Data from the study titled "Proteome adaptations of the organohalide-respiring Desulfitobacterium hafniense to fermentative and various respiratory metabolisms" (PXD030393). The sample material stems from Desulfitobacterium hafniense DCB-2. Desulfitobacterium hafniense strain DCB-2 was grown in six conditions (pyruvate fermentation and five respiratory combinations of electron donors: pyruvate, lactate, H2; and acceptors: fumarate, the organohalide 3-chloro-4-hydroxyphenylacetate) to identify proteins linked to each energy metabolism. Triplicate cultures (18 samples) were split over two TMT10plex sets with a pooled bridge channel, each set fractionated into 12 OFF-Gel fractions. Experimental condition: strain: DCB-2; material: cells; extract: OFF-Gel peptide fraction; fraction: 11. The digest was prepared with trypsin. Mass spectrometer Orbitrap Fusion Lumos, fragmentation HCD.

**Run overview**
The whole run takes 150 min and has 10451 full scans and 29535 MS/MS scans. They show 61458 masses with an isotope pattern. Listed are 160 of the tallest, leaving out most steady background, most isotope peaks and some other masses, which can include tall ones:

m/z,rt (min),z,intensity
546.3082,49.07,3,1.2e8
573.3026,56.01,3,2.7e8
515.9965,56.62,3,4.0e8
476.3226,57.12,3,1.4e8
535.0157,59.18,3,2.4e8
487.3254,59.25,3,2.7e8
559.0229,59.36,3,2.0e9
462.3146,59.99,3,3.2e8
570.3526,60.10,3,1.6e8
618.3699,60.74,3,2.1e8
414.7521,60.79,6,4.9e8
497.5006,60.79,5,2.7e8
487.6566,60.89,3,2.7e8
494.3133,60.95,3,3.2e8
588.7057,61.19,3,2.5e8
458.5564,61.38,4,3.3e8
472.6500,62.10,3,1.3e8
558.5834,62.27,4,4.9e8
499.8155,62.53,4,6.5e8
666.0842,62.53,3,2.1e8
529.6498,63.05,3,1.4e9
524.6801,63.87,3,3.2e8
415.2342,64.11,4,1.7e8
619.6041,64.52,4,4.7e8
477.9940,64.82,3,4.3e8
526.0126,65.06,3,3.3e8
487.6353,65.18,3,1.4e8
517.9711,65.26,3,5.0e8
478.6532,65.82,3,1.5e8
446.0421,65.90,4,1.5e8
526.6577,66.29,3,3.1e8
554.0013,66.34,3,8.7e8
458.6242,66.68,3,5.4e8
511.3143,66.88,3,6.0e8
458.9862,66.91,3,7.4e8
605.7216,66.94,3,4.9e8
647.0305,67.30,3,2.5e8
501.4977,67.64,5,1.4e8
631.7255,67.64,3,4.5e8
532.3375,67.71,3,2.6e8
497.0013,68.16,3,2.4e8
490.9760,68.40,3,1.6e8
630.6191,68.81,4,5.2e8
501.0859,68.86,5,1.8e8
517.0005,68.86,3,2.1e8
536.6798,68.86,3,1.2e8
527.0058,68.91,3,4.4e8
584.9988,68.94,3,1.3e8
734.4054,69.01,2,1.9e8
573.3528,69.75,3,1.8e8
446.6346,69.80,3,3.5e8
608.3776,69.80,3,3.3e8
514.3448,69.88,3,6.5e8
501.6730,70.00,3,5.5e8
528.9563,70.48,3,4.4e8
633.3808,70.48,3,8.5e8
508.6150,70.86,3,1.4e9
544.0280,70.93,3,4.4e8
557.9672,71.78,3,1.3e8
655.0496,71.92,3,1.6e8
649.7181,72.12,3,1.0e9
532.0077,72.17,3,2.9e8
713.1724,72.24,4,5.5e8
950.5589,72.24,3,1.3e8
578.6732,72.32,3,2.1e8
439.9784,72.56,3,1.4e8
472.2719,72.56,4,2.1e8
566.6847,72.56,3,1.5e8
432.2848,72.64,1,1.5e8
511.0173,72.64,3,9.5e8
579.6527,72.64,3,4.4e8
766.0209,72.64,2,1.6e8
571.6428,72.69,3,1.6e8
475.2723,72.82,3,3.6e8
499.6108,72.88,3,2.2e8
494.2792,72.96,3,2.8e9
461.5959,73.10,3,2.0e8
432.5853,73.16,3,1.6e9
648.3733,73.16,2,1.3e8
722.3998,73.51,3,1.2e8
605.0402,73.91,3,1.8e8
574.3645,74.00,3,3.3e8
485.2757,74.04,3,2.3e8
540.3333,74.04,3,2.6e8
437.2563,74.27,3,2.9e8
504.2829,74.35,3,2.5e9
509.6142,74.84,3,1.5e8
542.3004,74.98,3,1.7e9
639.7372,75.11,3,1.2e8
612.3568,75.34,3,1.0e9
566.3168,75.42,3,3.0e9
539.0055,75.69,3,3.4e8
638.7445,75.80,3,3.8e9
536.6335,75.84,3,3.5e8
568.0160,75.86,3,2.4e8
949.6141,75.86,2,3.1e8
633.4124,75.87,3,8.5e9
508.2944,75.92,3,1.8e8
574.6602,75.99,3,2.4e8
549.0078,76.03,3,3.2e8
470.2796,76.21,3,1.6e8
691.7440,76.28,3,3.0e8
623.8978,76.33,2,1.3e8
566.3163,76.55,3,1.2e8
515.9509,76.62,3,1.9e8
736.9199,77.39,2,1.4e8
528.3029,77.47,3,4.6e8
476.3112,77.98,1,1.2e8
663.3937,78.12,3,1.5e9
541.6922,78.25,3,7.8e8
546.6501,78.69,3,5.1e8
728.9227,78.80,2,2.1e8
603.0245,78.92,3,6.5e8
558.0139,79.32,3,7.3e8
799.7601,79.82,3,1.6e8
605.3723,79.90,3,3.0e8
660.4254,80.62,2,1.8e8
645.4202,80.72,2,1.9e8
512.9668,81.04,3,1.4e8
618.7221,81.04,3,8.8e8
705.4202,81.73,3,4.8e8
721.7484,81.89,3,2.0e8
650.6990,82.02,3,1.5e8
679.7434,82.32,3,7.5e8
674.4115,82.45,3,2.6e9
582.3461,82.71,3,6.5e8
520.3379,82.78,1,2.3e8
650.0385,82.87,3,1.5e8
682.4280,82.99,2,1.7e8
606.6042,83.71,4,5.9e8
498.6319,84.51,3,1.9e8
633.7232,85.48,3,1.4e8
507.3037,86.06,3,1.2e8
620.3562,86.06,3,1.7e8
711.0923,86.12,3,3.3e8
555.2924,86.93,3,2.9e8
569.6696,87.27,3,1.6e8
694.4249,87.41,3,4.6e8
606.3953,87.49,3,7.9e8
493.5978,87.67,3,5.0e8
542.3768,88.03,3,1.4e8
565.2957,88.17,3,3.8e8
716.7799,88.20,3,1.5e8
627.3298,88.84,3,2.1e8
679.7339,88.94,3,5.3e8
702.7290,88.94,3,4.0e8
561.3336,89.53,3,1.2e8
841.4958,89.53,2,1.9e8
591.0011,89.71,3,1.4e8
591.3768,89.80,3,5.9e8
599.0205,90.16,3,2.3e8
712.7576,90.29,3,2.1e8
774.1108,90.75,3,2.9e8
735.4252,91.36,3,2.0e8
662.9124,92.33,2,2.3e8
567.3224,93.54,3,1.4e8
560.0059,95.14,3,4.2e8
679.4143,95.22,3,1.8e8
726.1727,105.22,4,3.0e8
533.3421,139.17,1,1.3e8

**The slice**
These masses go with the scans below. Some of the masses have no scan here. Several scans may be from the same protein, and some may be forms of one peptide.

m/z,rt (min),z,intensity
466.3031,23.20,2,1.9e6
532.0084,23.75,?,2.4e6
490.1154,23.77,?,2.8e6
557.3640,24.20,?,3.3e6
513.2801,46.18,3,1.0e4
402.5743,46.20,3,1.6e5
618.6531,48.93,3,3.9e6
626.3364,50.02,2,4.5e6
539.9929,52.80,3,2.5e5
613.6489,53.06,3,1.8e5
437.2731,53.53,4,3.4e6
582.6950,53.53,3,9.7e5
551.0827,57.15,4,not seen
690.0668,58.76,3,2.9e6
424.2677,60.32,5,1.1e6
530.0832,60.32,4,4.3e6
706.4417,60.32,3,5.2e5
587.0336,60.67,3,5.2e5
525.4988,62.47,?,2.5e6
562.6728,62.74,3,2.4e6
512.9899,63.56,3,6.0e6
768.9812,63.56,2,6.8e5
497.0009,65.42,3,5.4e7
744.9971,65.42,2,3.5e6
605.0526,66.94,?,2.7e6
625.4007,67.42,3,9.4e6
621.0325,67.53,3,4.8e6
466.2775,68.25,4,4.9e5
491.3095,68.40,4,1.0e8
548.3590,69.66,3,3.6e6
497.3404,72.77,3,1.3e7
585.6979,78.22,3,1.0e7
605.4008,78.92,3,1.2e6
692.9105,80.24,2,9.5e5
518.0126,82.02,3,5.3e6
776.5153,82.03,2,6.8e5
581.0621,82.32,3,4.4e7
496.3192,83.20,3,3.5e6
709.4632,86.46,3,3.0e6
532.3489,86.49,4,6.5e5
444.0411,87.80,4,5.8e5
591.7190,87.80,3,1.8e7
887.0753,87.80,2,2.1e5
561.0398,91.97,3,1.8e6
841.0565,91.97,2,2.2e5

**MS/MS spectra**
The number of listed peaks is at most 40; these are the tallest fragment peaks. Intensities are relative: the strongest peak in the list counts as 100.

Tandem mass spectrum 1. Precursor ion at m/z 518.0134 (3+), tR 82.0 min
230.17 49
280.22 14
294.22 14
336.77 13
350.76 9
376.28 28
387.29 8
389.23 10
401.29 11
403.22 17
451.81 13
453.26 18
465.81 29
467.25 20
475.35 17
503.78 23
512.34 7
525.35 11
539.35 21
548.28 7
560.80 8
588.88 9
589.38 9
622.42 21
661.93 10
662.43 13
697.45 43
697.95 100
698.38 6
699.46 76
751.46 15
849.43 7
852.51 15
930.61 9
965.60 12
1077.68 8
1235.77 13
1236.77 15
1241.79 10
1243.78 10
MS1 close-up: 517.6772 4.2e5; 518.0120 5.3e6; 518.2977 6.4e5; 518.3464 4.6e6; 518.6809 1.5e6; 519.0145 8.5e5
Peak annotations:
376.28,y1
475.35,y2
622.42,y3
751.46,y4
852.51,y5
965.60,y6
294.22,b1 2+
350.76,b2 2+
401.29,b3 2+
930.61,b4
465.81,b4 2+
1077.68,b5
539.35,b5 2+
588.88,b6 2+
230.17,cleaved tag
589.38,b6 2+ isotope
Sequence: (tmt)-K(tmt)LTEFVK(tmt)
Conf.: 0.99
Protein: Transcriptional regulator, LysR family (Dhaf_0620, B8FV40)

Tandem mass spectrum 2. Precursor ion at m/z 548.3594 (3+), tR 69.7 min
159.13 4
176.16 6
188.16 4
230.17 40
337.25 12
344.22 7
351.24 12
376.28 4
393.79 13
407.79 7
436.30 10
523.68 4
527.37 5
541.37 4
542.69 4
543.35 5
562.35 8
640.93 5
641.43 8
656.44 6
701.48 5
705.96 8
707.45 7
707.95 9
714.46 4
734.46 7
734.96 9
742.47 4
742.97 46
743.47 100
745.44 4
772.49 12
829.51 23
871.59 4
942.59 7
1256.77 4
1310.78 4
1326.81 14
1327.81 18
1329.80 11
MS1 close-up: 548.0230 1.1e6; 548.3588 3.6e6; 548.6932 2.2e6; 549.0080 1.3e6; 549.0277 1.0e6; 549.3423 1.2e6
Peak annotations:
562.35,y3
772.49,y5
829.51,y6
942.59,y7
344.22,b1
701.48,b2
351.24,b2 2+
407.79,b3 2+
871.59,b4
436.30,b4 2+
541.37,b6 2+
542.69,precursor-NH3 3+
230.17,cleaved tag
Sequence: (tmt)-NK(tmt)IGPLK(tmt)EG
Conf.: 0.99
Protein: Dihydropteroate synthase DHPS (Dhaf_0722, B8FW00)

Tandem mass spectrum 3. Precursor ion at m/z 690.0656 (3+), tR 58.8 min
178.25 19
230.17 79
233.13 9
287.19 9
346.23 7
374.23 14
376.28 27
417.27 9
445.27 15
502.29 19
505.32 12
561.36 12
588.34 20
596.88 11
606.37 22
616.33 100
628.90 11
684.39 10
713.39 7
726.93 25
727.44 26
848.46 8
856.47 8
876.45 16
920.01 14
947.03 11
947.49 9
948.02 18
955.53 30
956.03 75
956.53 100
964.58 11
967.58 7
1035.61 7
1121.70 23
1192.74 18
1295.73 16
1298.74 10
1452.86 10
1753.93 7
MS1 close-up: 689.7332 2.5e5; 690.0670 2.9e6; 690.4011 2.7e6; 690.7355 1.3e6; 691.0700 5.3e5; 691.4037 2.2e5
Peak annotations:
376.28,y1
505.32,y2
606.37,y3
1121.70,y6
561.36,y6 2+
1192.74,y7
596.88,y7 2+
1452.86,y9
726.93,y9 2+
287.19,b1
374.23,b2
445.27,b3
502.29,b4
616.33,b5
713.39,b6
876.45,b7
947.49,b8
346.23,a2
417.27,a3
588.34,a5
848.46,a7
684.39,precursor-NH3 3+
230.17,cleaved tag
727.44,y9 2+ isotope
Sequence: (tmt)-GSAGNPYAGTK(tmt)TEK(tmt)
Conf.: 0.99
Protein: Rubrerythrin (Dhaf_2235, B8FSQ7)

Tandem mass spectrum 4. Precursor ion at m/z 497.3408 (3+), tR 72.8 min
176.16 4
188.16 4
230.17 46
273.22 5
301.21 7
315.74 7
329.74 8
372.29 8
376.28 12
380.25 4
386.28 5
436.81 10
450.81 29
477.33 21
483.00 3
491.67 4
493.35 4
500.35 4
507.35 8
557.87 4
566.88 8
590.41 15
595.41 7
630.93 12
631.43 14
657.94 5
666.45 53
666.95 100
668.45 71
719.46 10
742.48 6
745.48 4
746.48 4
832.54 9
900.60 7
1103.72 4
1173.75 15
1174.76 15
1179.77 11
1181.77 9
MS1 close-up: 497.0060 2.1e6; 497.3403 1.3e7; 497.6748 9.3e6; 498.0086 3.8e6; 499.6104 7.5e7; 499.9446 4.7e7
Peak annotations:
376.28,y1
477.33,y2
590.41,y3
719.46,y4
832.54,y5
595.41,y6 2+
301.21,b1
329.74,b2 2+
386.28,b3 2+
900.60,b4
450.81,b4 2+
507.35,b5 2+
557.87,b6 2+
273.22,a1
230.17,cleaved tag
Sequence: (tmt)-AK(tmt)LEITK(tmt)
Conf.: 0.95
Protein: DUF3893 domain-containing protein (Dhaf_0647, B8FVS6)

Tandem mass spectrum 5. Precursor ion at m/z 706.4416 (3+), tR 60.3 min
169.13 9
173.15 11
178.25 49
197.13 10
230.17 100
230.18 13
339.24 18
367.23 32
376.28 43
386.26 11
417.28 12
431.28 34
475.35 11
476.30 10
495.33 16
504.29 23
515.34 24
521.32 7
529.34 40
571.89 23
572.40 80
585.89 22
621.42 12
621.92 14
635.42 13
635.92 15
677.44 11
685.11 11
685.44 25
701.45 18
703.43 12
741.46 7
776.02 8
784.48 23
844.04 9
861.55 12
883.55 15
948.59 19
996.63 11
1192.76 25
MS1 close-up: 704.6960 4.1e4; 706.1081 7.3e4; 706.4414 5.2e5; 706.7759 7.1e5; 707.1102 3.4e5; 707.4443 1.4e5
Peak annotations:
376.28,y1
475.35,y2
572.40,y3
701.45,y4
367.23,b1
504.29,b2
861.55,b3
431.28,b3 2+
529.34,b5 2+
585.89,b6 2+
635.42,b7 2+
784.48,y5-CH4SO
883.55,y6-CH4SO
996.63,y7-CH4SO
1192.76,y9-CH4SO
339.24,a1
476.30,a2
685.11,precursor-CH4SO 3+
169.13,int PV-CO
197.13,int PV
495.33,int HK(tmt)
230.17,cleaved tag
635.92,b7 2+ isotope
685.44,precursor-CH4SO 3+ isotope
Sequence: (tmt)-HHK(tmt)PVIVM(ox)EPVK(tmt)
Conf.: 0.99
Protein: Aldo/keto reductase (Dhaf_2587, B8FVA5)

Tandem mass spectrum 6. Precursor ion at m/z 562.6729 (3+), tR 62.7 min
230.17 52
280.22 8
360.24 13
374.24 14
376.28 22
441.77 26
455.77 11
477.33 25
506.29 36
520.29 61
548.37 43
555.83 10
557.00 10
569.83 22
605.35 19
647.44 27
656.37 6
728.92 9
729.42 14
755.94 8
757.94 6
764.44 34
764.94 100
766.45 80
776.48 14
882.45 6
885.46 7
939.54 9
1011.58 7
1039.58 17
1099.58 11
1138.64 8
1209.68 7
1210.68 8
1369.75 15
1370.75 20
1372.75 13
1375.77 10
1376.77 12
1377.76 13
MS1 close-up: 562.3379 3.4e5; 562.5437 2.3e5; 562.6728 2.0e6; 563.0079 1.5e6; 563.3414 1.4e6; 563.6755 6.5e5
Peak annotations:
376.28,y1
477.33,y2
548.37,y3
647.44,y4
776.48,y5
939.54,y6
1099.58,y7
374.24,b2 2+
455.77,b3 2+
1039.58,b4
520.29,b4 2+
1138.64,b5
569.83,b5 2+
1209.68,b6
605.35,b6 2+
1011.58,a4
230.17,cleaved tag
1210.68,b6 isotope
Sequence: (tmt)-K(tmt)C(cam)YEVATK(tmt)
Conf.: 0.99
Protein: Aldo/keto reductase (Dhaf_2587, B8FVA5)

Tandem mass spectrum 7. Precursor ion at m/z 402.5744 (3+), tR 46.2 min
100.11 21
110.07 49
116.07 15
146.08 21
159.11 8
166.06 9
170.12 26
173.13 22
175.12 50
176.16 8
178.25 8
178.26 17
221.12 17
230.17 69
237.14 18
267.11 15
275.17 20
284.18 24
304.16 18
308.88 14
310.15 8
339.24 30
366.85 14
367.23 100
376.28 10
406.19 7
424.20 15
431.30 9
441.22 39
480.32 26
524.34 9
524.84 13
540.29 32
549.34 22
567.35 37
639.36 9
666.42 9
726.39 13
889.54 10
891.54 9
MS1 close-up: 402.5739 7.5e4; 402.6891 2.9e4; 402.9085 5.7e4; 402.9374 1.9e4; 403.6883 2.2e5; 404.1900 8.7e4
Peak annotations:
175.12,y1
304.16,y2
441.22,y3
221.12,y3 2+
540.29,y4
639.36,y5
726.39,y6
367.23,b1
480.32,b2
567.35,b3
284.18,b3 2+
666.42,b4
424.20,y3-NH3
549.34,b3-H2O
275.17,b3-H2O 2+
339.24,a1
237.14,int VH
267.11,int HE
110.07,imm H
230.17,cleaved tag
Sequence: (tmt)-HLSVVHER
Conf.: 0.99
Protein: Flagellar assembly protein FliH (Dhaf_4148, B8FTR4)

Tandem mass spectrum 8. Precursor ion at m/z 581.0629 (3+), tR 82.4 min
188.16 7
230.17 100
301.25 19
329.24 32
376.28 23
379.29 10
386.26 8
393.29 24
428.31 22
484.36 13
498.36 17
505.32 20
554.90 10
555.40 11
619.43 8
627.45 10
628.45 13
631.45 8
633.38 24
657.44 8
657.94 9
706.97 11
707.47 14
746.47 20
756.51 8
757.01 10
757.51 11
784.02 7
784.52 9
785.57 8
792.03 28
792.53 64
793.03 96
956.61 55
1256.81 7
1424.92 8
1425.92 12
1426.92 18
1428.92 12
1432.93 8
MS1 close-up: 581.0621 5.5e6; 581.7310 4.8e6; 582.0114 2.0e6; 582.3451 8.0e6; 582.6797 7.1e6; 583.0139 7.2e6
Peak annotations:
376.28,y1
505.32,y2
633.38,y3
746.47,y4
956.61,y6
657.44,y7 2+
706.97,y8 2+
329.24,b1
428.31,b2
785.57,b3
393.29,b3 2+
498.36,b5 2+
554.90,b6 2+
301.25,a1
230.17,cleaved tag
555.40,b6 2+ isotope
657.94,y7 2+ isotope
707.47,y8 2+ isotope
Sequence: (tmt)-VVK(tmt)PLLQEK(tmt)
Conf.: 0.99
Protein: histidine kinase (Dhaf_0916, B8FY92)

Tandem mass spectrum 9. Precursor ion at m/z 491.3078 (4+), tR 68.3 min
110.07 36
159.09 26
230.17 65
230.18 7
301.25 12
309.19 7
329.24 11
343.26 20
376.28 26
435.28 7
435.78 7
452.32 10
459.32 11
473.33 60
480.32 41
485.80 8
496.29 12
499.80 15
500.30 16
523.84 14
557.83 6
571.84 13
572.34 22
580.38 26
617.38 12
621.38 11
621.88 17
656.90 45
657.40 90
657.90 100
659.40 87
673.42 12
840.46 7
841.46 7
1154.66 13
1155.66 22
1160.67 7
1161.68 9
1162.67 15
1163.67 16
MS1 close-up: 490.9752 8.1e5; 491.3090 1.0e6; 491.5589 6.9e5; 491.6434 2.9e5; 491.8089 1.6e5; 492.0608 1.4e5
Peak annotations:
376.28,y1
473.33,y2
459.32,y4 2+
523.84,y5 2+
580.38,y6 2+
673.42,y7 2+
343.26,b1
480.32,b2
617.38,b3
309.19,b3 2+
452.32,a2
110.07,imm H
159.09,imm W
230.17,cleaved tag
Sequence: (tmt)-LHHWLESK(tmt)PK(tmt)
Conf.: 0.99
Protein: Phosphoribulokinase/uridine kinase (Dhaf_3054, B8G016)

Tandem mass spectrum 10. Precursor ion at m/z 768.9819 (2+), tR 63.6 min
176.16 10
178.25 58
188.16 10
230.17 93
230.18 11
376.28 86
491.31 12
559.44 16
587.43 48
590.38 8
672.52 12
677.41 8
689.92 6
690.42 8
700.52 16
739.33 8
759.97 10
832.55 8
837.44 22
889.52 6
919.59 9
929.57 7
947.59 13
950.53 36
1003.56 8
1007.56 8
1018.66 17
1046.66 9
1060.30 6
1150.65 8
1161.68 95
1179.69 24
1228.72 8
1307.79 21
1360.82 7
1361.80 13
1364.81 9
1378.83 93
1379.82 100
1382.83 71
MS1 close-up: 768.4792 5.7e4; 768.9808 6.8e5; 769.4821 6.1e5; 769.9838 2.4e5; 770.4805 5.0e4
Peak annotations:
376.28,y1
491.31,y2
590.38,y3
677.41,y4
837.44,y5
950.53,y6
587.43,b1
700.52,b2
947.59,b4
1046.66,b5
1161.68,b6
929.57,b4-H2O
559.44,a1
672.52,a2
832.55,a3
919.59,a4
1018.66,a5
759.97,precursor-H2O 2+
230.17,cleaved tag
Sequence: (tmt)-K(tmt)LC(cam)SVDK(tmt)
Conf.: 0.99
Protein: 3-isopropylmalate dehydrogenase (leuB, Q24XT2)

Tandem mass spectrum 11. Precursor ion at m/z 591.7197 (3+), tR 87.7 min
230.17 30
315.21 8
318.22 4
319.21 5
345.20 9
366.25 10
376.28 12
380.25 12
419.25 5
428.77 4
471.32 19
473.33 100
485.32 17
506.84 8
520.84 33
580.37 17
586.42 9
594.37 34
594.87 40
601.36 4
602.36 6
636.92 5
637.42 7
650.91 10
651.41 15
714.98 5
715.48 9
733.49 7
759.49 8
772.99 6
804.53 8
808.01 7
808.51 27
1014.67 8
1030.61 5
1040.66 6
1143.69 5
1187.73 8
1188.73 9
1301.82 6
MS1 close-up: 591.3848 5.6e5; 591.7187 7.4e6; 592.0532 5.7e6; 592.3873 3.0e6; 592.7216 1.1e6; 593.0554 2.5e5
Peak annotations:
376.28,y1
473.33,y2
586.42,y3
733.49,y4
804.53,y5
1014.67,y7
714.98,y9 2+
345.20,b1
759.49,b3
380.25,b3 2+
428.77,b4 2+
485.32,b5 2+
1040.66,b6
520.84,b6 2+
1187.73,b7
594.37,b7 2+
650.91,b8 2+
715.48,y4-H2O
230.17,cleaved tag
594.87,b7 2+ isotope
651.41,b8 2+ isotope
1188.73,b7 isotope
Sequence: (tmt)-DGK(tmt)PIAFIPK(tmt)
Conf.: 0.99
Protein: CRISPR-associated protein Cas5 (Dhaf_3937, B8FSG3)

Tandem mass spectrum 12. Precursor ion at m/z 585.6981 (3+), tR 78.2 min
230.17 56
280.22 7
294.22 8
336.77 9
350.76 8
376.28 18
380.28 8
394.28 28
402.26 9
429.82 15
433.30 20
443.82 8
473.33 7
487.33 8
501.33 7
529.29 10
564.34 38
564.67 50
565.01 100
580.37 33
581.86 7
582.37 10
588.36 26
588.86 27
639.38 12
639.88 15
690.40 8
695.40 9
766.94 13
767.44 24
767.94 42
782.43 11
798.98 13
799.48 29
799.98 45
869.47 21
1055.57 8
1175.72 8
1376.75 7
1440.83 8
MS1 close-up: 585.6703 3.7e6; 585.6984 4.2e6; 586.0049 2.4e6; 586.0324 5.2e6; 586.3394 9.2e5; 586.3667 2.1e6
Peak annotations:
376.28,y1
433.30,y2
580.37,y3
695.40,y4
782.43,y5
869.47,y6
1055.57,y8
294.22,b1 2+
350.76,b2 2+
394.28,b3 2+
443.82,b4 2+
487.33,b5 2+
1175.72,b7
588.36,b7 2+
690.40,b9 2+
230.17,cleaved tag
588.86,b7 2+ isotope
Sequence: (tmt)-K(tmt)LSVSSDFGK(tmt)
Conf.: 0.99
Protein: CDP-diacylglycerol--serine O-phosphatidyltransferase (Dhaf_3028, B8FZZ0)

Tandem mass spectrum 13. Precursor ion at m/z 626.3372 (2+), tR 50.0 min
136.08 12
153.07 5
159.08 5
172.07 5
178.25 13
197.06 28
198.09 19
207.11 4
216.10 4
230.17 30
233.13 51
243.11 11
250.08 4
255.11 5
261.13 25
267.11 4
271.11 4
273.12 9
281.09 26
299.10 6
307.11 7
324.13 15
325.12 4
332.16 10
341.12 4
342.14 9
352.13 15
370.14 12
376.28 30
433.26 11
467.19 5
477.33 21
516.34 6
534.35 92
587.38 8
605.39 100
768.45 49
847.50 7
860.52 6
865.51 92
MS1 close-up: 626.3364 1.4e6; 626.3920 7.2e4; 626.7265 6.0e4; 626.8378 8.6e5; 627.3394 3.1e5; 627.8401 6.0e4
Peak annotations:
376.28,y1
477.33,y2
534.35,y3
605.39,y4
768.45,y5
865.51,y6
433.26,y6 2+
216.10,b3
273.12,b4
516.34,y3-H2O
587.38,y4-H2O
847.50,y6-H2O
198.09,b3-H2O
255.11,b4-H2O
370.14,b5-NH3
467.19,b6-NH3
159.08,int SA
172.07,int GN
233.13,int PY-CO
243.11,int AGN
261.13,int PY
332.16,int PYA
136.08,imm Y
230.17,cleaved tag
Sequence: GSAGNPYAGTK(tmt)
Conf.: 0.99
Protein: Rubrerythrin (Dhaf_2235, B8FSQ7)

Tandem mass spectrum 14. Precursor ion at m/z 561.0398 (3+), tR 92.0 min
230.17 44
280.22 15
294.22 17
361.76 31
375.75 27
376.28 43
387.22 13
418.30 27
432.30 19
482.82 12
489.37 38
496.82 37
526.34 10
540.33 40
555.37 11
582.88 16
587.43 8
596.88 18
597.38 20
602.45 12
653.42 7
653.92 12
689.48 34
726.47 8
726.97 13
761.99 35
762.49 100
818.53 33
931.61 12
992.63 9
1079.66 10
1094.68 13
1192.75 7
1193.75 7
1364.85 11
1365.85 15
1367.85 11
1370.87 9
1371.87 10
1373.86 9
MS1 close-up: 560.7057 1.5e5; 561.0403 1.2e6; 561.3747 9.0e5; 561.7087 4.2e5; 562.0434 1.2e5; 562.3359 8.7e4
Peak annotations:
376.28,y1
489.37,y2
602.45,y3
689.48,y4
818.53,y5
931.61,y6
1094.68,y7
587.43,b1
294.22,b1 2+
375.75,b2 2+
432.30,b3 2+
992.63,b4
496.82,b4 2+
1079.66,b5
540.33,b5 2+
1192.75,b6
596.88,b6 2+
653.42,b7 2+
230.17,cleaved tag
597.38,b6 2+ isotope
1193.75,b6 isotope
Sequence: (tmt)-K(tmt)YIESLLK(tmt)
Conf.: 0.99
Protein: Helix-turn-helix domain protein (Dhaf_4801, B8FZ44)

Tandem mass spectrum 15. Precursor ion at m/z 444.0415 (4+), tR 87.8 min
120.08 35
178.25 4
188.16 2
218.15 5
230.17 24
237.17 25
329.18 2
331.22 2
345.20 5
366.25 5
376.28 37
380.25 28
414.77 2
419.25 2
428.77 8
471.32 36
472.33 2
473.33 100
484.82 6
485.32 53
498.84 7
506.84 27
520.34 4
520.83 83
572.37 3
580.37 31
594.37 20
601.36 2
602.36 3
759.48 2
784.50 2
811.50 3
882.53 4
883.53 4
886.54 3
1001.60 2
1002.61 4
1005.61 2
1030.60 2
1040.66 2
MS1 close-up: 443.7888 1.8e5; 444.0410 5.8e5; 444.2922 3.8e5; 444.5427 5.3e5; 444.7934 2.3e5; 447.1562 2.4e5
Same neutral mass as scan 11, at another charge and at about the same time. Recurring here: that scan's b3 2+, b4 2+, b5 2+, b6, b6 2+, b7 2+, y1 and y2.
Peak annotations:
376.28,y1
473.33,y2
237.17,y2 2+
345.20,b1
759.48,b3
380.25,b3 2+
428.77,b4 2+
485.32,b5 2+
1040.66,b6
520.83,b6 2+
594.37,b7 2+
120.08,imm F
230.17,cleaved tag
Sequence: (tmt)-DGK(tmt)PIAFIPK(tmt)
Conf.: 0.99
Protein: CRISPR-associated protein Cas5 (Dhaf_3937, B8FSG3)

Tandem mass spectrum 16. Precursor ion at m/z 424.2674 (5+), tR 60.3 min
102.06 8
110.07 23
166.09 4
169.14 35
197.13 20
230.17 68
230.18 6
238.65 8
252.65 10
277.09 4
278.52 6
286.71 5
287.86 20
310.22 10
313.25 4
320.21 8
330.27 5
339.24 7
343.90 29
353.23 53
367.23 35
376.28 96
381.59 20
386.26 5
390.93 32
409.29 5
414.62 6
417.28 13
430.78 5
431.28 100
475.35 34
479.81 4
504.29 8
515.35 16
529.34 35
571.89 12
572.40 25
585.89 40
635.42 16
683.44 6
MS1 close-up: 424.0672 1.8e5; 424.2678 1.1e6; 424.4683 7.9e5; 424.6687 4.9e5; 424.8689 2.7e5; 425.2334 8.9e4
Same neutral mass as scan 5, at another charge and at about the same time. Shared peaks include that scan's b2, b3 2+, b5 2+, b6 2+, b7 2+, y1, y2 and y3.
Peak annotations:
376.28,y1
475.35,y2
572.40,y3
286.71,y3 2+
367.23,b1
504.29,b2
252.65,b2 2+
431.28,b3 2+
287.86,b3 3+
479.81,b4 2+
320.21,b4 3+
529.34,b5 2+
353.23,b5 3+
585.89,b6 2+
390.93,b6 3+
635.42,b7 2+
683.44,y4-H2O
339.24,a1
169.14,int PV-CO
197.13,int PV
277.09,int M(ox)E
310.22,int PVI
409.29,int PVIV
102.06,imm E
110.07,imm H
230.17,cleaved tag
Sequence: (tmt)-HHK(tmt)PVIVM(ox)EPVK(tmt)
Conf.: 0.99
Protein: Aldo/keto reductase (Dhaf_2587, B8FVA5)

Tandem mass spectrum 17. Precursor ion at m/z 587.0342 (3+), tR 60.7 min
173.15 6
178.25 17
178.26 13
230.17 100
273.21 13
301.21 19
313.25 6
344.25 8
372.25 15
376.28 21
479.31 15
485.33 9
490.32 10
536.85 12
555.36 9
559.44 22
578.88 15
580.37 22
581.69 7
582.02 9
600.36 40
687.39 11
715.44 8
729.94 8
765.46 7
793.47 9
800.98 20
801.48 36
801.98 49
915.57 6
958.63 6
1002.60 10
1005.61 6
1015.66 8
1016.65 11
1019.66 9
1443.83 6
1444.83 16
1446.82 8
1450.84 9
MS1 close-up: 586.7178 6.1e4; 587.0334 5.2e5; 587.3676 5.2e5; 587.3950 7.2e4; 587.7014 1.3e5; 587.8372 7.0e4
Peak annotations:
376.28,y1
536.85,y5 2+
580.37,y6 2+
729.94,y9 2+
301.21,b1
372.25,b2
485.33,b3
600.36,b4
687.39,b5
958.63,y4-NH3
273.21,a1
344.25,a2
230.17,cleaved tag
Sequence: (tmt)-AALDSPQNK(tmt)K(tmt)
Conf.: 0.99
Protein: Helix-turn-helix domain protein (Dhaf_4801, B8FZ44)

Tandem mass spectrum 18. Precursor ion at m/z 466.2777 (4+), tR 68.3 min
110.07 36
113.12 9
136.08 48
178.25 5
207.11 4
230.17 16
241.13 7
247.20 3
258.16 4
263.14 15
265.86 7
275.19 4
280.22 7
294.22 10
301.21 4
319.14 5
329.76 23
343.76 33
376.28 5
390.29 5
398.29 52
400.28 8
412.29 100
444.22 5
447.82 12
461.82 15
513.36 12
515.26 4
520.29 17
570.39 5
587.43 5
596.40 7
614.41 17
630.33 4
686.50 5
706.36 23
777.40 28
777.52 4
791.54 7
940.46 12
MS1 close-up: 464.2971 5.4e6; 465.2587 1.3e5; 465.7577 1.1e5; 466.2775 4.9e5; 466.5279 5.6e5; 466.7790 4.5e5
Peak annotations:
263.14,y2
520.29,y4
706.36,y6
777.40,y7
940.46,y8
587.43,b1
294.22,b1 2+
686.50,b2
343.76,b2 2+
412.29,b3 2+
275.19,b3 3+
461.82,b4 2+
258.16,int TR
444.22,int GETR
110.07,imm H
136.08,imm Y
230.17,cleaved tag
Sequence: (tmt)-K(tmt)VHVYAGETRPF
Conf.: 0.99
Protein: Methylthioribose-1-phosphate isomerase (mtnA, B8FRM1)

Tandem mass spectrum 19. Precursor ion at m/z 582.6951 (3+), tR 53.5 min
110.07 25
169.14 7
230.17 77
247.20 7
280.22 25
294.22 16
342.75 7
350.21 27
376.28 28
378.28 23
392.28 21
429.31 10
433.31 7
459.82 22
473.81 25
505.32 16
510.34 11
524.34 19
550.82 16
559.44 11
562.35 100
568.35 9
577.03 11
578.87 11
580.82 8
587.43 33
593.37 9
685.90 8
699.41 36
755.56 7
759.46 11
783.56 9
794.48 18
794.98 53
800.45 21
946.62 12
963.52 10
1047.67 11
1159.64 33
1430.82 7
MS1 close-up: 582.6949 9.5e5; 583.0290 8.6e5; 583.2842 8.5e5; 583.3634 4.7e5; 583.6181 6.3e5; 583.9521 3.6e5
Peak annotations:
376.28,y1
505.32,y2
562.35,y3
699.41,y4
350.21,y4 2+
800.45,y5
963.52,y6
1159.64,y8
587.43,b1
294.22,b1 2+
342.75,b2 2+
783.56,b3
392.28,b3 2+
946.62,b4
473.81,b4 2+
1047.67,b5
524.34,b5 2+
685.90,b8 2+
559.44,a1
755.56,a3
110.07,imm H
230.17,cleaved tag
Sequence: (tmt)-K(tmt)PVYTHGEK(tmt)
Conf.: 0.99
Protein: DUF1905 domain-containing protein (Dhaf_2322, B8FTB9)

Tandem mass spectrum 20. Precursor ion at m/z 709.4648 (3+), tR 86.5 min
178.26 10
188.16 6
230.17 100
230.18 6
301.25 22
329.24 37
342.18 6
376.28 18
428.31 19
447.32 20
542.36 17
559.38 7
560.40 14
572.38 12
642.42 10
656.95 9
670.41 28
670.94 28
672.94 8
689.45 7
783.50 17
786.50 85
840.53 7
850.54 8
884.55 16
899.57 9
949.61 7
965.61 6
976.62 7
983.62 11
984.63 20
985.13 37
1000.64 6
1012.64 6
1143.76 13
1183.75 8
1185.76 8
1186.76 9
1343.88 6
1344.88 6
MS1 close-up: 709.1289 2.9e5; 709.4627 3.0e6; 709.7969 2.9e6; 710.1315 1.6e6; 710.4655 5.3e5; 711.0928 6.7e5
Peak annotations:
376.28,y1
447.32,y2
560.40,y3
689.45,y4
786.50,y5
1143.76,y6
572.38,y6 2+
1343.88,y8
899.57,y12 2+
329.24,b1
428.31,b2
542.36,b3
670.41,b4
783.50,b5
884.55,b6
983.62,b7
670.94,b8 2+
840.53,b11 2+
965.61,b7-H2O
301.25,a1
642.42,a4
342.18,int VNQ
230.17,cleaved tag
1344.88,y8 isotope
Sequence: (tmt)-VVNQITVK(tmt)PEIAK(tmt)
Conf.: 0.99
Protein: Quinolinate synthase (nadA, B8FY93)

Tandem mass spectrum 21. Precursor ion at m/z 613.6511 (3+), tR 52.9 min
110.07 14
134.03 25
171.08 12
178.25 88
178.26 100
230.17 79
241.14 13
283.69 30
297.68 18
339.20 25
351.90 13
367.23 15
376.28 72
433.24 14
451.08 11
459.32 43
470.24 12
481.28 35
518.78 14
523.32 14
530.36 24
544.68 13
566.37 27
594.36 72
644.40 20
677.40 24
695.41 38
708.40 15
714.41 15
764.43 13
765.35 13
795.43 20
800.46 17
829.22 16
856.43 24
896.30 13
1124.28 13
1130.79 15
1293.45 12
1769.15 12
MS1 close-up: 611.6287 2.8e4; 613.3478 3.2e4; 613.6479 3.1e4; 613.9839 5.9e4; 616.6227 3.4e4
Peak annotations:
376.28,y1
523.32,y2
708.40,y4
795.43,y5
367.23,b1
481.28,b3
241.14,b3 2+
594.36,b4
297.68,b4 2+
695.41,b5
459.32,y2-CH4SO
530.36,y3-CH4SO
644.40,y4-CH4SO
677.40,b5-H2O
339.20,b5-H2O 2+
566.37,a4
110.07,imm H
230.17,cleaved tag
Sequence: (tmt)-HGGLTC(cam)TSSNAM(ox)K(tmt) as its M+1 isotope
Conf.: 0.65
Close rivals: (tmt)-HGGLTC(cam)TSSN(deam)AM(ox)K(tmt), 0.20
Protein: Quinolinate synthase (nadA, B8FY93)

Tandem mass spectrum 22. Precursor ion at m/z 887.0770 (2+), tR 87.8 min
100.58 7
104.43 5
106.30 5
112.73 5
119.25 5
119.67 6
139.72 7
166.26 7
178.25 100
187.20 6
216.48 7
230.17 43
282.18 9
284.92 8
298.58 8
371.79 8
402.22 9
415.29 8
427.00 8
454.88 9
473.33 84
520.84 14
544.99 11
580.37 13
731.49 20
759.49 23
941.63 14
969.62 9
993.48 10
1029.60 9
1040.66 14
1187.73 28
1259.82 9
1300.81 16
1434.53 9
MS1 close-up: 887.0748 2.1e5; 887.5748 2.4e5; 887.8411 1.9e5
Same neutral mass as scan 11, in a different charge state and at about the same time. Shared peaks include scan 11's b3, b6, b6 2+, b7 and y2.
Peak annotations:
473.33,y2
402.22,b2
759.49,b3
969.62,b5
1040.66,b6
520.84,b6 2+
1187.73,b7
1300.81,b8
731.49,a3
941.63,a5
282.18,int PIA
230.17,cleaved tag
Sequence: (tmt)-DGK(tmt)PIAFIPK(tmt)
Conf.: 0.98
Protein: CRISPR-associated protein Cas5 (Dhaf_3937, B8FSG3)

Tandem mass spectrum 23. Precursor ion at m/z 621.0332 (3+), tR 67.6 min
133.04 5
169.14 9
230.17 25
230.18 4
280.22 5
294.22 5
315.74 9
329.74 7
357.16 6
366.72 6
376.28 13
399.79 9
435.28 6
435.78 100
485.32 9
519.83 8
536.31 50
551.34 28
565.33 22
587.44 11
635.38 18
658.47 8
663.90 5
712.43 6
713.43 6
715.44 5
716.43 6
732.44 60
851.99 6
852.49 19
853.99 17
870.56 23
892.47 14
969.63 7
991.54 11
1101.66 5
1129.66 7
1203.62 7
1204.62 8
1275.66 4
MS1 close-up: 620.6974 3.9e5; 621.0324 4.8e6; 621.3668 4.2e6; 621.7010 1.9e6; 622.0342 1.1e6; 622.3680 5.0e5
Peak annotations:
376.28,y1
536.31,y2
635.38,y3
732.44,y4
366.72,y4 2+
892.47,y5
991.54,y6
1203.62,y8
587.44,b1
294.22,b1 2+
658.47,b2
329.74,b2 2+
870.56,b4
435.78,b4 2+
969.63,b5
485.32,b5 2+
1129.66,b6
565.33,b6 2+
1101.66,a6
357.16,int VC(cam)P
133.04,imm C(cam)
230.17,cleaved tag
1204.62,y8 isotope
Sequence: (tmt)-K(tmt)APDVC(cam)PVC(cam)K(tmt)
Conf.: 0.99
Protein: Rubrerythrin (Dhaf_2235, B8FSQ7)

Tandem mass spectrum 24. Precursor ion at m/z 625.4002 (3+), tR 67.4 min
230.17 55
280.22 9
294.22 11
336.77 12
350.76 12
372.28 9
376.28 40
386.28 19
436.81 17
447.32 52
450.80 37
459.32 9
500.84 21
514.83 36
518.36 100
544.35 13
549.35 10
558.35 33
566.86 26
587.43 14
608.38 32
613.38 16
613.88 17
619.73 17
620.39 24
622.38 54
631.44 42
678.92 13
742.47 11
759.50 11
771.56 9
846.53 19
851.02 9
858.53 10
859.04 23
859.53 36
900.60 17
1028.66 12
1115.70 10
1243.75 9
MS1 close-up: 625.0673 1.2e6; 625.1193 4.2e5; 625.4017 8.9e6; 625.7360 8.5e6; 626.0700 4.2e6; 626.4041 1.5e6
Peak annotations:
376.28,y1
447.32,y2
518.36,y3
631.44,y4
759.50,y5
846.53,y6
587.43,b1
294.22,b1 2+
350.76,b2 2+
771.56,b3
386.28,b3 2+
900.60,b4
450.80,b4 2+
1028.66,b5
514.83,b5 2+
1115.70,b6
558.35,b6 2+
1243.75,b7
622.38,b7 2+
678.92,b8 2+
742.47,y5-NH3
549.35,b6-H2O 2+
613.38,b7-H2O 2+
619.73,precursor-NH3 3+
230.17,cleaved tag
613.88,b7-H2O 2+ isotope
Sequence: (tmt)-K(tmt)LAEQSQIAAK(tmt)
Conf.: 0.99
Protein: Methyl-accepting chemotaxis sensory transducer with Cache sensor (Dhaf_0079, B8FY43)

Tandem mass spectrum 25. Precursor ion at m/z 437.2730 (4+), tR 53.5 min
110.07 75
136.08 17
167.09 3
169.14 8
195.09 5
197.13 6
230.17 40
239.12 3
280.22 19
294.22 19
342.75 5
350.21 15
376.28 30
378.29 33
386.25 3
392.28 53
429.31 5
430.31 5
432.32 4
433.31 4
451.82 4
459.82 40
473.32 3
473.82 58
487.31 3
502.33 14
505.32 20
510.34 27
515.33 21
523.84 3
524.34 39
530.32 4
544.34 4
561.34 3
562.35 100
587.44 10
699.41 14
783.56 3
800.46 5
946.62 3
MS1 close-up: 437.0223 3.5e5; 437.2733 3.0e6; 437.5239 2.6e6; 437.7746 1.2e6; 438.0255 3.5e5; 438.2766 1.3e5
The same neutral mass as scan 19, in a different charge state and at about the same time. Recurring here: scan 19's b4 2+, b5 2+, y1, y2, y3, y4, y4 2+ and y5.
Peak annotations:
376.28,y1
505.32,y2
562.35,y3
699.41,y4
350.21,y4 2+
800.46,y5
587.44,b1
294.22,b1 2+
342.75,b2 2+
783.56,b3
392.28,b3 2+
946.62,b4
473.82,b4 2+
524.34,b5 2+
487.31,y2-H2O
544.34,y3-H2O
515.33,b5-H2O 2+
167.09,int HG-CO
169.14,int PV-CO
195.09,int HG
197.13,int PV
239.12,int TH
110.07,imm H
136.08,imm Y
230.17,cleaved tag
Sequence: (tmt)-K(tmt)PVYTHGEK(tmt)
Conf.: 0.99
Protein: DUF1905 domain-containing protein (Dhaf_2322, B8FTB9)

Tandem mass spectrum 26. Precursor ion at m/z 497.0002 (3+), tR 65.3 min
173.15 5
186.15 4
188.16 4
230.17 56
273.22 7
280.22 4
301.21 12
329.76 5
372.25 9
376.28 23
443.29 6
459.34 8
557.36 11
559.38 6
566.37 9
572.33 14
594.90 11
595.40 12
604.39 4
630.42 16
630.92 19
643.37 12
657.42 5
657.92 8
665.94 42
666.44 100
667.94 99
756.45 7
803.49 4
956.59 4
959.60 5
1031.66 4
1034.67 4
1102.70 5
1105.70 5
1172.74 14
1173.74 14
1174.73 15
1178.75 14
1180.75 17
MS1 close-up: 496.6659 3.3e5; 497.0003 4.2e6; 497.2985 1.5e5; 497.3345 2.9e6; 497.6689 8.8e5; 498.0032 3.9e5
Peak annotations:
376.28,y1
459.34,y4 2+
559.38,y6 2+
594.90,y7 2+
301.21,b1
372.25,b2
443.29,b3
572.33,b4
643.37,b5
756.45,b6
557.36,b7 2+
273.22,a1
230.17,cleaved tag
595.40,y7 2+ isotope
Sequence: (tmt)-AAAEALK(tmt)K(tmt)
Conf.: 0.99
Protein: Short-chain dehydrogenase/reductase SDR (Dhaf_3341, B8G2K9)

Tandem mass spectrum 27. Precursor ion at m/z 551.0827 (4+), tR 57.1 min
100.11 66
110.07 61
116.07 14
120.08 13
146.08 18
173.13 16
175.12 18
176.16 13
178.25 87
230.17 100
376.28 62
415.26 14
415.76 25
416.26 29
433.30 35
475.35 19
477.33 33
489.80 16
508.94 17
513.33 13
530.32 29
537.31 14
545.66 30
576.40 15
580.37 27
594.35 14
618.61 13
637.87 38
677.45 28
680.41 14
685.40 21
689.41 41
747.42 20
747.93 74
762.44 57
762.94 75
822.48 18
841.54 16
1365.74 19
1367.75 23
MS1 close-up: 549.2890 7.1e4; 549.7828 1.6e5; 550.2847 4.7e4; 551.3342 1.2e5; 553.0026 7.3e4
Peak annotations:
376.28,y1
475.35,y2
576.40,y3
677.45,y4
530.32,b6 2+
594.35,b7 2+
637.87,b8 2+
762.94,b10 2+
685.40,b9-H2O 2+
110.07,imm H
230.17,cleaved tag
Sequence: (tmt)-ATDK(tmt)GQQSIHTTVK(tmt)
Conf.: 0.99
Protein: Methyl-accepting chemotaxis sensory transducer with Cache sensor (Dhaf_0079, B8FY43)

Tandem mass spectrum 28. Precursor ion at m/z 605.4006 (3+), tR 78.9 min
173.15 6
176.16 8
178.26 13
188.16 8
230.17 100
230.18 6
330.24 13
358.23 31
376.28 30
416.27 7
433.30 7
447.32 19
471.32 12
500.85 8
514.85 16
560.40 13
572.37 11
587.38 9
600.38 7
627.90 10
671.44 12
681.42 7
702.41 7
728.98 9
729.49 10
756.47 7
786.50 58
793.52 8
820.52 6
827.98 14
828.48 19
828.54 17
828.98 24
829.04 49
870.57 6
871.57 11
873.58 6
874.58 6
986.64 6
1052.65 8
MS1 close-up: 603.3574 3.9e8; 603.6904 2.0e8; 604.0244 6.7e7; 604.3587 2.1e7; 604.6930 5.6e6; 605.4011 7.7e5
Relative to scan 20, the neutral mass is about 312.19 Da lighter. Recurring here: scan 20's y1, y2, y3 and y5. Moved by the same mass, divided by the ion's charge: scan 20's b5 to 471.32 (b2 here), b6 to 572.37 (b3 here), b7 to 671.44 (b4 here), b8 2+ to 514.85 (b5 2+ here).
Peak annotations:
376.28,y1
447.32,y2
560.40,y3
786.50,y5
728.98,y9 2+
358.23,b1
471.32,b2
572.37,b3
671.44,b4
514.85,b5 2+
627.90,b7 2+
330.24,a1
230.17,cleaved tag
729.49,y9 2+ isotope
Sequence: (tmt)-QITVK(tmt)PEIAK(tmt)
Conf.: 0.99
Protein: Quinolinate synthase (nadA, B8FY93)

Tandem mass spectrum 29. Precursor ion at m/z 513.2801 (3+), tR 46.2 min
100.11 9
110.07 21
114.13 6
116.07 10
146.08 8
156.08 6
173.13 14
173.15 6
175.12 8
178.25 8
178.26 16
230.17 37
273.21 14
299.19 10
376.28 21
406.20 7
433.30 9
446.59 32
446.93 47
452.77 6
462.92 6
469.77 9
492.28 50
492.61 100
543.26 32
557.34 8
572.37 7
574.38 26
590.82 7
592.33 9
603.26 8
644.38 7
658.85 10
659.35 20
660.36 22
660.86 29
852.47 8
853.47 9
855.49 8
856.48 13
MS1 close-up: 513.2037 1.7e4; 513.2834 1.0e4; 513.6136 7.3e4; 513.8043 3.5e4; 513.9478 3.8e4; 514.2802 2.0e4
Peak annotations: no assignments
Sequence: unassigned

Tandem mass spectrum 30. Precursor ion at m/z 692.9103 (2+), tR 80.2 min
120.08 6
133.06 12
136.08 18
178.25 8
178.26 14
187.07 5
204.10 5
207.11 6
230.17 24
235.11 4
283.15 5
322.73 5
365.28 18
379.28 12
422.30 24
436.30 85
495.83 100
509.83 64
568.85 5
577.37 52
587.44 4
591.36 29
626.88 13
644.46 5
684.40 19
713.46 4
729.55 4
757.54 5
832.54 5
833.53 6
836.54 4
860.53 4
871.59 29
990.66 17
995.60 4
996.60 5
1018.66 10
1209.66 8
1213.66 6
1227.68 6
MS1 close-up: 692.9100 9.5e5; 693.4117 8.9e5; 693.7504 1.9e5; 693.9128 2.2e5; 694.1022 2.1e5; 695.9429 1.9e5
Peak annotations:
133.06,y1
204.10,y2
587.44,b1
644.46,b2
757.54,b3
871.59,b4
436.30,b4 2+
1018.66,b5
509.83,b5 2+
591.36,b6 2+
626.88,b7 2+
187.07,y2-NH3
729.55,a3
990.66,a5
684.40,precursor-NH3 2+
207.11,int YA-CO
235.11,int YA
120.08,imm F
136.08,imm Y
230.17,cleaved tag
Sequence: (tmt)-K(tmt)GLNFYAN
Conf.: 0.99
Protein: 3-isopropylmalate dehydrogenase (leuB, Q24XT2)

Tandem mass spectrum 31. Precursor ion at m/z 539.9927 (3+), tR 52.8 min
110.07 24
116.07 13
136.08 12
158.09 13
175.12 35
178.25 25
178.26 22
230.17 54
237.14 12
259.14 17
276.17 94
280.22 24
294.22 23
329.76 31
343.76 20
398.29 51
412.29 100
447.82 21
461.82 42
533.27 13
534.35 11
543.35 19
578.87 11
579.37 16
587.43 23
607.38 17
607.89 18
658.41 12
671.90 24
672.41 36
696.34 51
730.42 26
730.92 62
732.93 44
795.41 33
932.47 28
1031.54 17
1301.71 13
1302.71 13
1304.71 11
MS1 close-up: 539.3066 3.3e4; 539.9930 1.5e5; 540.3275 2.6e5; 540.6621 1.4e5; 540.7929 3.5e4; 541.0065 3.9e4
Compared with scan 18, this peptide measures about 244.13 Da lighter. Recurring here: scan 18's b1, b1 2+, b2 2+, b3 2+ and b4 2+. Shifted by that mass: scan 18's y4 to 276.17 (y2 here), y7 to 533.27 (y5 here), y8 to 696.34 (y6 here).
Peak annotations:
175.12,y1
276.17,y2
533.27,y5
696.34,y6
795.41,y7
932.47,y8
1031.54,y9
587.43,b1
294.22,b1 2+
343.76,b2 2+
412.29,b3 2+
461.82,b4 2+
543.35,b5 2+
578.87,b6 2+
607.38,b7 2+
671.90,b8 2+
158.09,y1-NH3
259.14,y2-NH3
534.35,b5-H2O 2+
237.14,int VH
110.07,imm H
136.08,imm Y
230.17,cleaved tag
579.37,b6 2+ isotope
607.89,b7 2+ isotope
672.41,b8 2+ isotope
Sequence: (tmt)-K(tmt)VHVYAGETR
Conf.: 0.99
Protein: Methylthioribose-1-phosphate isomerase (mtnA, B8FRM1)

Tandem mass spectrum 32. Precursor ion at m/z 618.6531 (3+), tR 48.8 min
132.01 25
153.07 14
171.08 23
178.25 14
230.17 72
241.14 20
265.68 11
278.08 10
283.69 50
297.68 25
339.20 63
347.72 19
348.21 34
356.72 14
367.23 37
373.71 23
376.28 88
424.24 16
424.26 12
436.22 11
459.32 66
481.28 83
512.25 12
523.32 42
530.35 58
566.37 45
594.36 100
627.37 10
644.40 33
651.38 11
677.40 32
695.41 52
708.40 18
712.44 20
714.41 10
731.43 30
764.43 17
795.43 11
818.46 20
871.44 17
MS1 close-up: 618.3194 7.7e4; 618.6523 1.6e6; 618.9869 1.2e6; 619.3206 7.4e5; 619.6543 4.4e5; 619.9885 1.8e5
Peak annotations: no assignments
Sequence: unassigned

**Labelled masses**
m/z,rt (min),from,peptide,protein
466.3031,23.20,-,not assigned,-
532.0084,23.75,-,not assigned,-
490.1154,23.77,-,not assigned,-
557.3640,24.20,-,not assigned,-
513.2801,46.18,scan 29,not assigned,-
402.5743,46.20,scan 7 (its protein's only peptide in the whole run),(tmt)-HLSVVHER,Flagellar assembly protein FliH (B8FTR4) (rests on one peptide)
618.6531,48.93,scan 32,not assigned,-
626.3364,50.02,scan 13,GSAGNPYAGTK(tmt),Rubrerythrin (B8FSQ7)
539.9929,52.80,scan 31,(tmt)-K(tmt)VHVYAGETR,mtnA
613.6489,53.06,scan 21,(tmt)-HGGLTC(cam)TSSNAM(ox)K(tmt) as its M+1 isotope (uncertain),nadA
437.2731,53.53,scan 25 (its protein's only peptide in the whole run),(tmt)-K(tmt)PVYTHGEK(tmt),DUF1905 domain-containing protein (B8FTB9) (rests on one peptide)
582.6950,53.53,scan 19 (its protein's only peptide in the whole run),(tmt)-K(tmt)PVYTHGEK(tmt),DUF1905 domain-containing protein (B8FTB9) (rests on one peptide)
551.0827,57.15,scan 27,(tmt)-ATDK(tmt)GQQSIHTTVK(tmt),Methyl-accepting chemotaxis sensory transducer with Cache sensor (B8FY43)
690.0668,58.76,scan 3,(tmt)-GSAGNPYAGTK(tmt)TEK(tmt),Rubrerythrin (B8FSQ7)
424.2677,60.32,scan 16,(tmt)-HHK(tmt)PVIVM(ox)EPVK(tmt),Aldo/keto reductase (B8FVA5)
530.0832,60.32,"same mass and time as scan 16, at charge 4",(tmt)-HHK(tmt)PVIVM(ox)EPVK(tmt),Aldo/keto reductase (B8FVA5)
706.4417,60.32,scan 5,(tmt)-HHK(tmt)PVIVM(ox)EPVK(tmt),Aldo/keto reductase (B8FVA5)
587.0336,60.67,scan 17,(tmt)-AALDSPQNK(tmt)K(tmt),Helix-turn-helix domain protein (B8FZ44)
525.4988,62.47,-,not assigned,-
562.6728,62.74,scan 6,(tmt)-K(tmt)C(cam)YEVATK(tmt),Aldo/keto reductase (B8FVA5)
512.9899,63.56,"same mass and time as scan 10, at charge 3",(tmt)-K(tmt)LC(cam)SVDK(tmt),leuB
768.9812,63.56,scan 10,(tmt)-K(tmt)LC(cam)SVDK(tmt),leuB
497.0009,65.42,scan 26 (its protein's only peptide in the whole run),(tmt)-AAAEALK(tmt)K(tmt),Short-chain dehydrogenase/reductase SDR (B8G2K9) (rests on one peptide)
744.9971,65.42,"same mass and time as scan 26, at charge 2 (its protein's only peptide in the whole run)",(tmt)-AAAEALK(tmt)K(tmt),Short-chain dehydrogenase/reductase SDR (B8G2K9) (rests on one peptide)
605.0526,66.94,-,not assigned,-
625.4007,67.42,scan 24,(tmt)-K(tmt)LAEQSQIAAK(tmt),Methyl-accepting chemotaxis sensory transducer with Cache sensor (B8FY43)
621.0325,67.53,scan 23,(tmt)-K(tmt)APDVC(cam)PVC(cam)K(tmt),Rubrerythrin (B8FSQ7)
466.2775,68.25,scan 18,(tmt)-K(tmt)VHVYAGETRPF,mtnA
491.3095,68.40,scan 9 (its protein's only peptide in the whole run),(tmt)-LHHWLESK(tmt)PK(tmt),Phosphoribulokinase/uridine kinase (B8G016) (rests on one peptide)
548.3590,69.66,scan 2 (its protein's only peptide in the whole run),(tmt)-NK(tmt)IGPLK(tmt)EG,Dihydropteroate synthase DHPS (B8FW00) (rests on one peptide)
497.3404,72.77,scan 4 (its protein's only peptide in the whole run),(tmt)-AK(tmt)LEITK(tmt),DUF3893 domain-containing protein (B8FVS6) (rests on one peptide)
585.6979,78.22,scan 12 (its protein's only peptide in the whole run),(tmt)-K(tmt)LSVSSDFGK(tmt),CDP-diacylglycerol--serine O-phosphatidyltransferase (B8FZZ0) (rests on one peptide)
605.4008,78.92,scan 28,(tmt)-QITVK(tmt)PEIAK(tmt),nadA
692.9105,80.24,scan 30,(tmt)-K(tmt)GLNFYAN,leuB
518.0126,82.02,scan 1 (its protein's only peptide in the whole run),(tmt)-K(tmt)LTEFVK(tmt),"Transcriptional regulator, LysR family (B8FV40) (rests on one peptide)"
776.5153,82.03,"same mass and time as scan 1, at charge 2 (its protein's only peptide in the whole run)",(tmt)-K(tmt)LTEFVK(tmt),"Transcriptional regulator, LysR family (B8FV40) (rests on one peptide)"
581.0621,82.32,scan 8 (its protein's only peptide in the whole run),(tmt)-VVK(tmt)PLLQEK(tmt),histidine kinase (B8FY92) (rests on one peptide)
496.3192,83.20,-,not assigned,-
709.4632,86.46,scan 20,(tmt)-VVNQITVK(tmt)PEIAK(tmt),nadA
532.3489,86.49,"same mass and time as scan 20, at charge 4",(tmt)-VVNQITVK(tmt)PEIAK(tmt),nadA
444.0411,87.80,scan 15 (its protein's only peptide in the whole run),(tmt)-DGK(tmt)PIAFIPK(tmt),CRISPR-associated protein Cas5 (B8FSG3) (rests on one peptide)
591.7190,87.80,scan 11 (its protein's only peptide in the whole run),(tmt)-DGK(tmt)PIAFIPK(tmt),CRISPR-associated protein Cas5 (B8FSG3) (rests on one peptide)
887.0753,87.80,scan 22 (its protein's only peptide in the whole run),(tmt)-DGK(tmt)PIAFIPK(tmt),CRISPR-associated protein Cas5 (B8FSG3) (rests on one peptide)
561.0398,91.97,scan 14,(tmt)-K(tmt)YIESLLK(tmt),Helix-turn-helix domain protein (B8FZ44)
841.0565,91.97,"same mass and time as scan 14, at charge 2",(tmt)-K(tmt)YIESLLK(tmt),Helix-turn-helix domain protein (B8FZ44)

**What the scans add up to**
- Scans 3, 13 and 23: 3 peptides of Rubrerythrin (Dhaf_2235, B8FSQ7). These scans cover residues 212-225 and 370-379 of its 392 residues.
- Scans 5, 6 and 16: 2 peptides of Aldo/keto reductase (Dhaf_2587, B8FVA5). These scans cover residues 182-201 of its 368 residues.
- Scans 10 and 30: 2 peptides of 3-isopropylmalate dehydrogenase (leuB, Q24XT2). These scans cover residues 97-104 and 182-188 of its 352 residues.
- Scans 14 and 17: 2 peptides of Helix-turn-helix domain protein (Dhaf_4801, B8FZ44). These scans cover residues 80-89 and 111-118 of its 261 residues.
- Scans 18 and 31: 2 peptides of Methylthioribose-1-phosphate isomerase (mtnA, B8FRM1). These scans cover residues 181-192 of its 345 residues.
- Scans 20, 21 and 28: 3 peptides of Quinolinate synthase (nadA, B8FY93). These scans cover residues 148-160 and 334-346 of its 360 residues.
- Scans 24 and 27: 2 peptides of Methyl-accepting chemotaxis sensory transducer with Cache sensor (Dhaf_0079, B8FY43). These scans cover residues 365-378 and 448-458 of its 588 residues.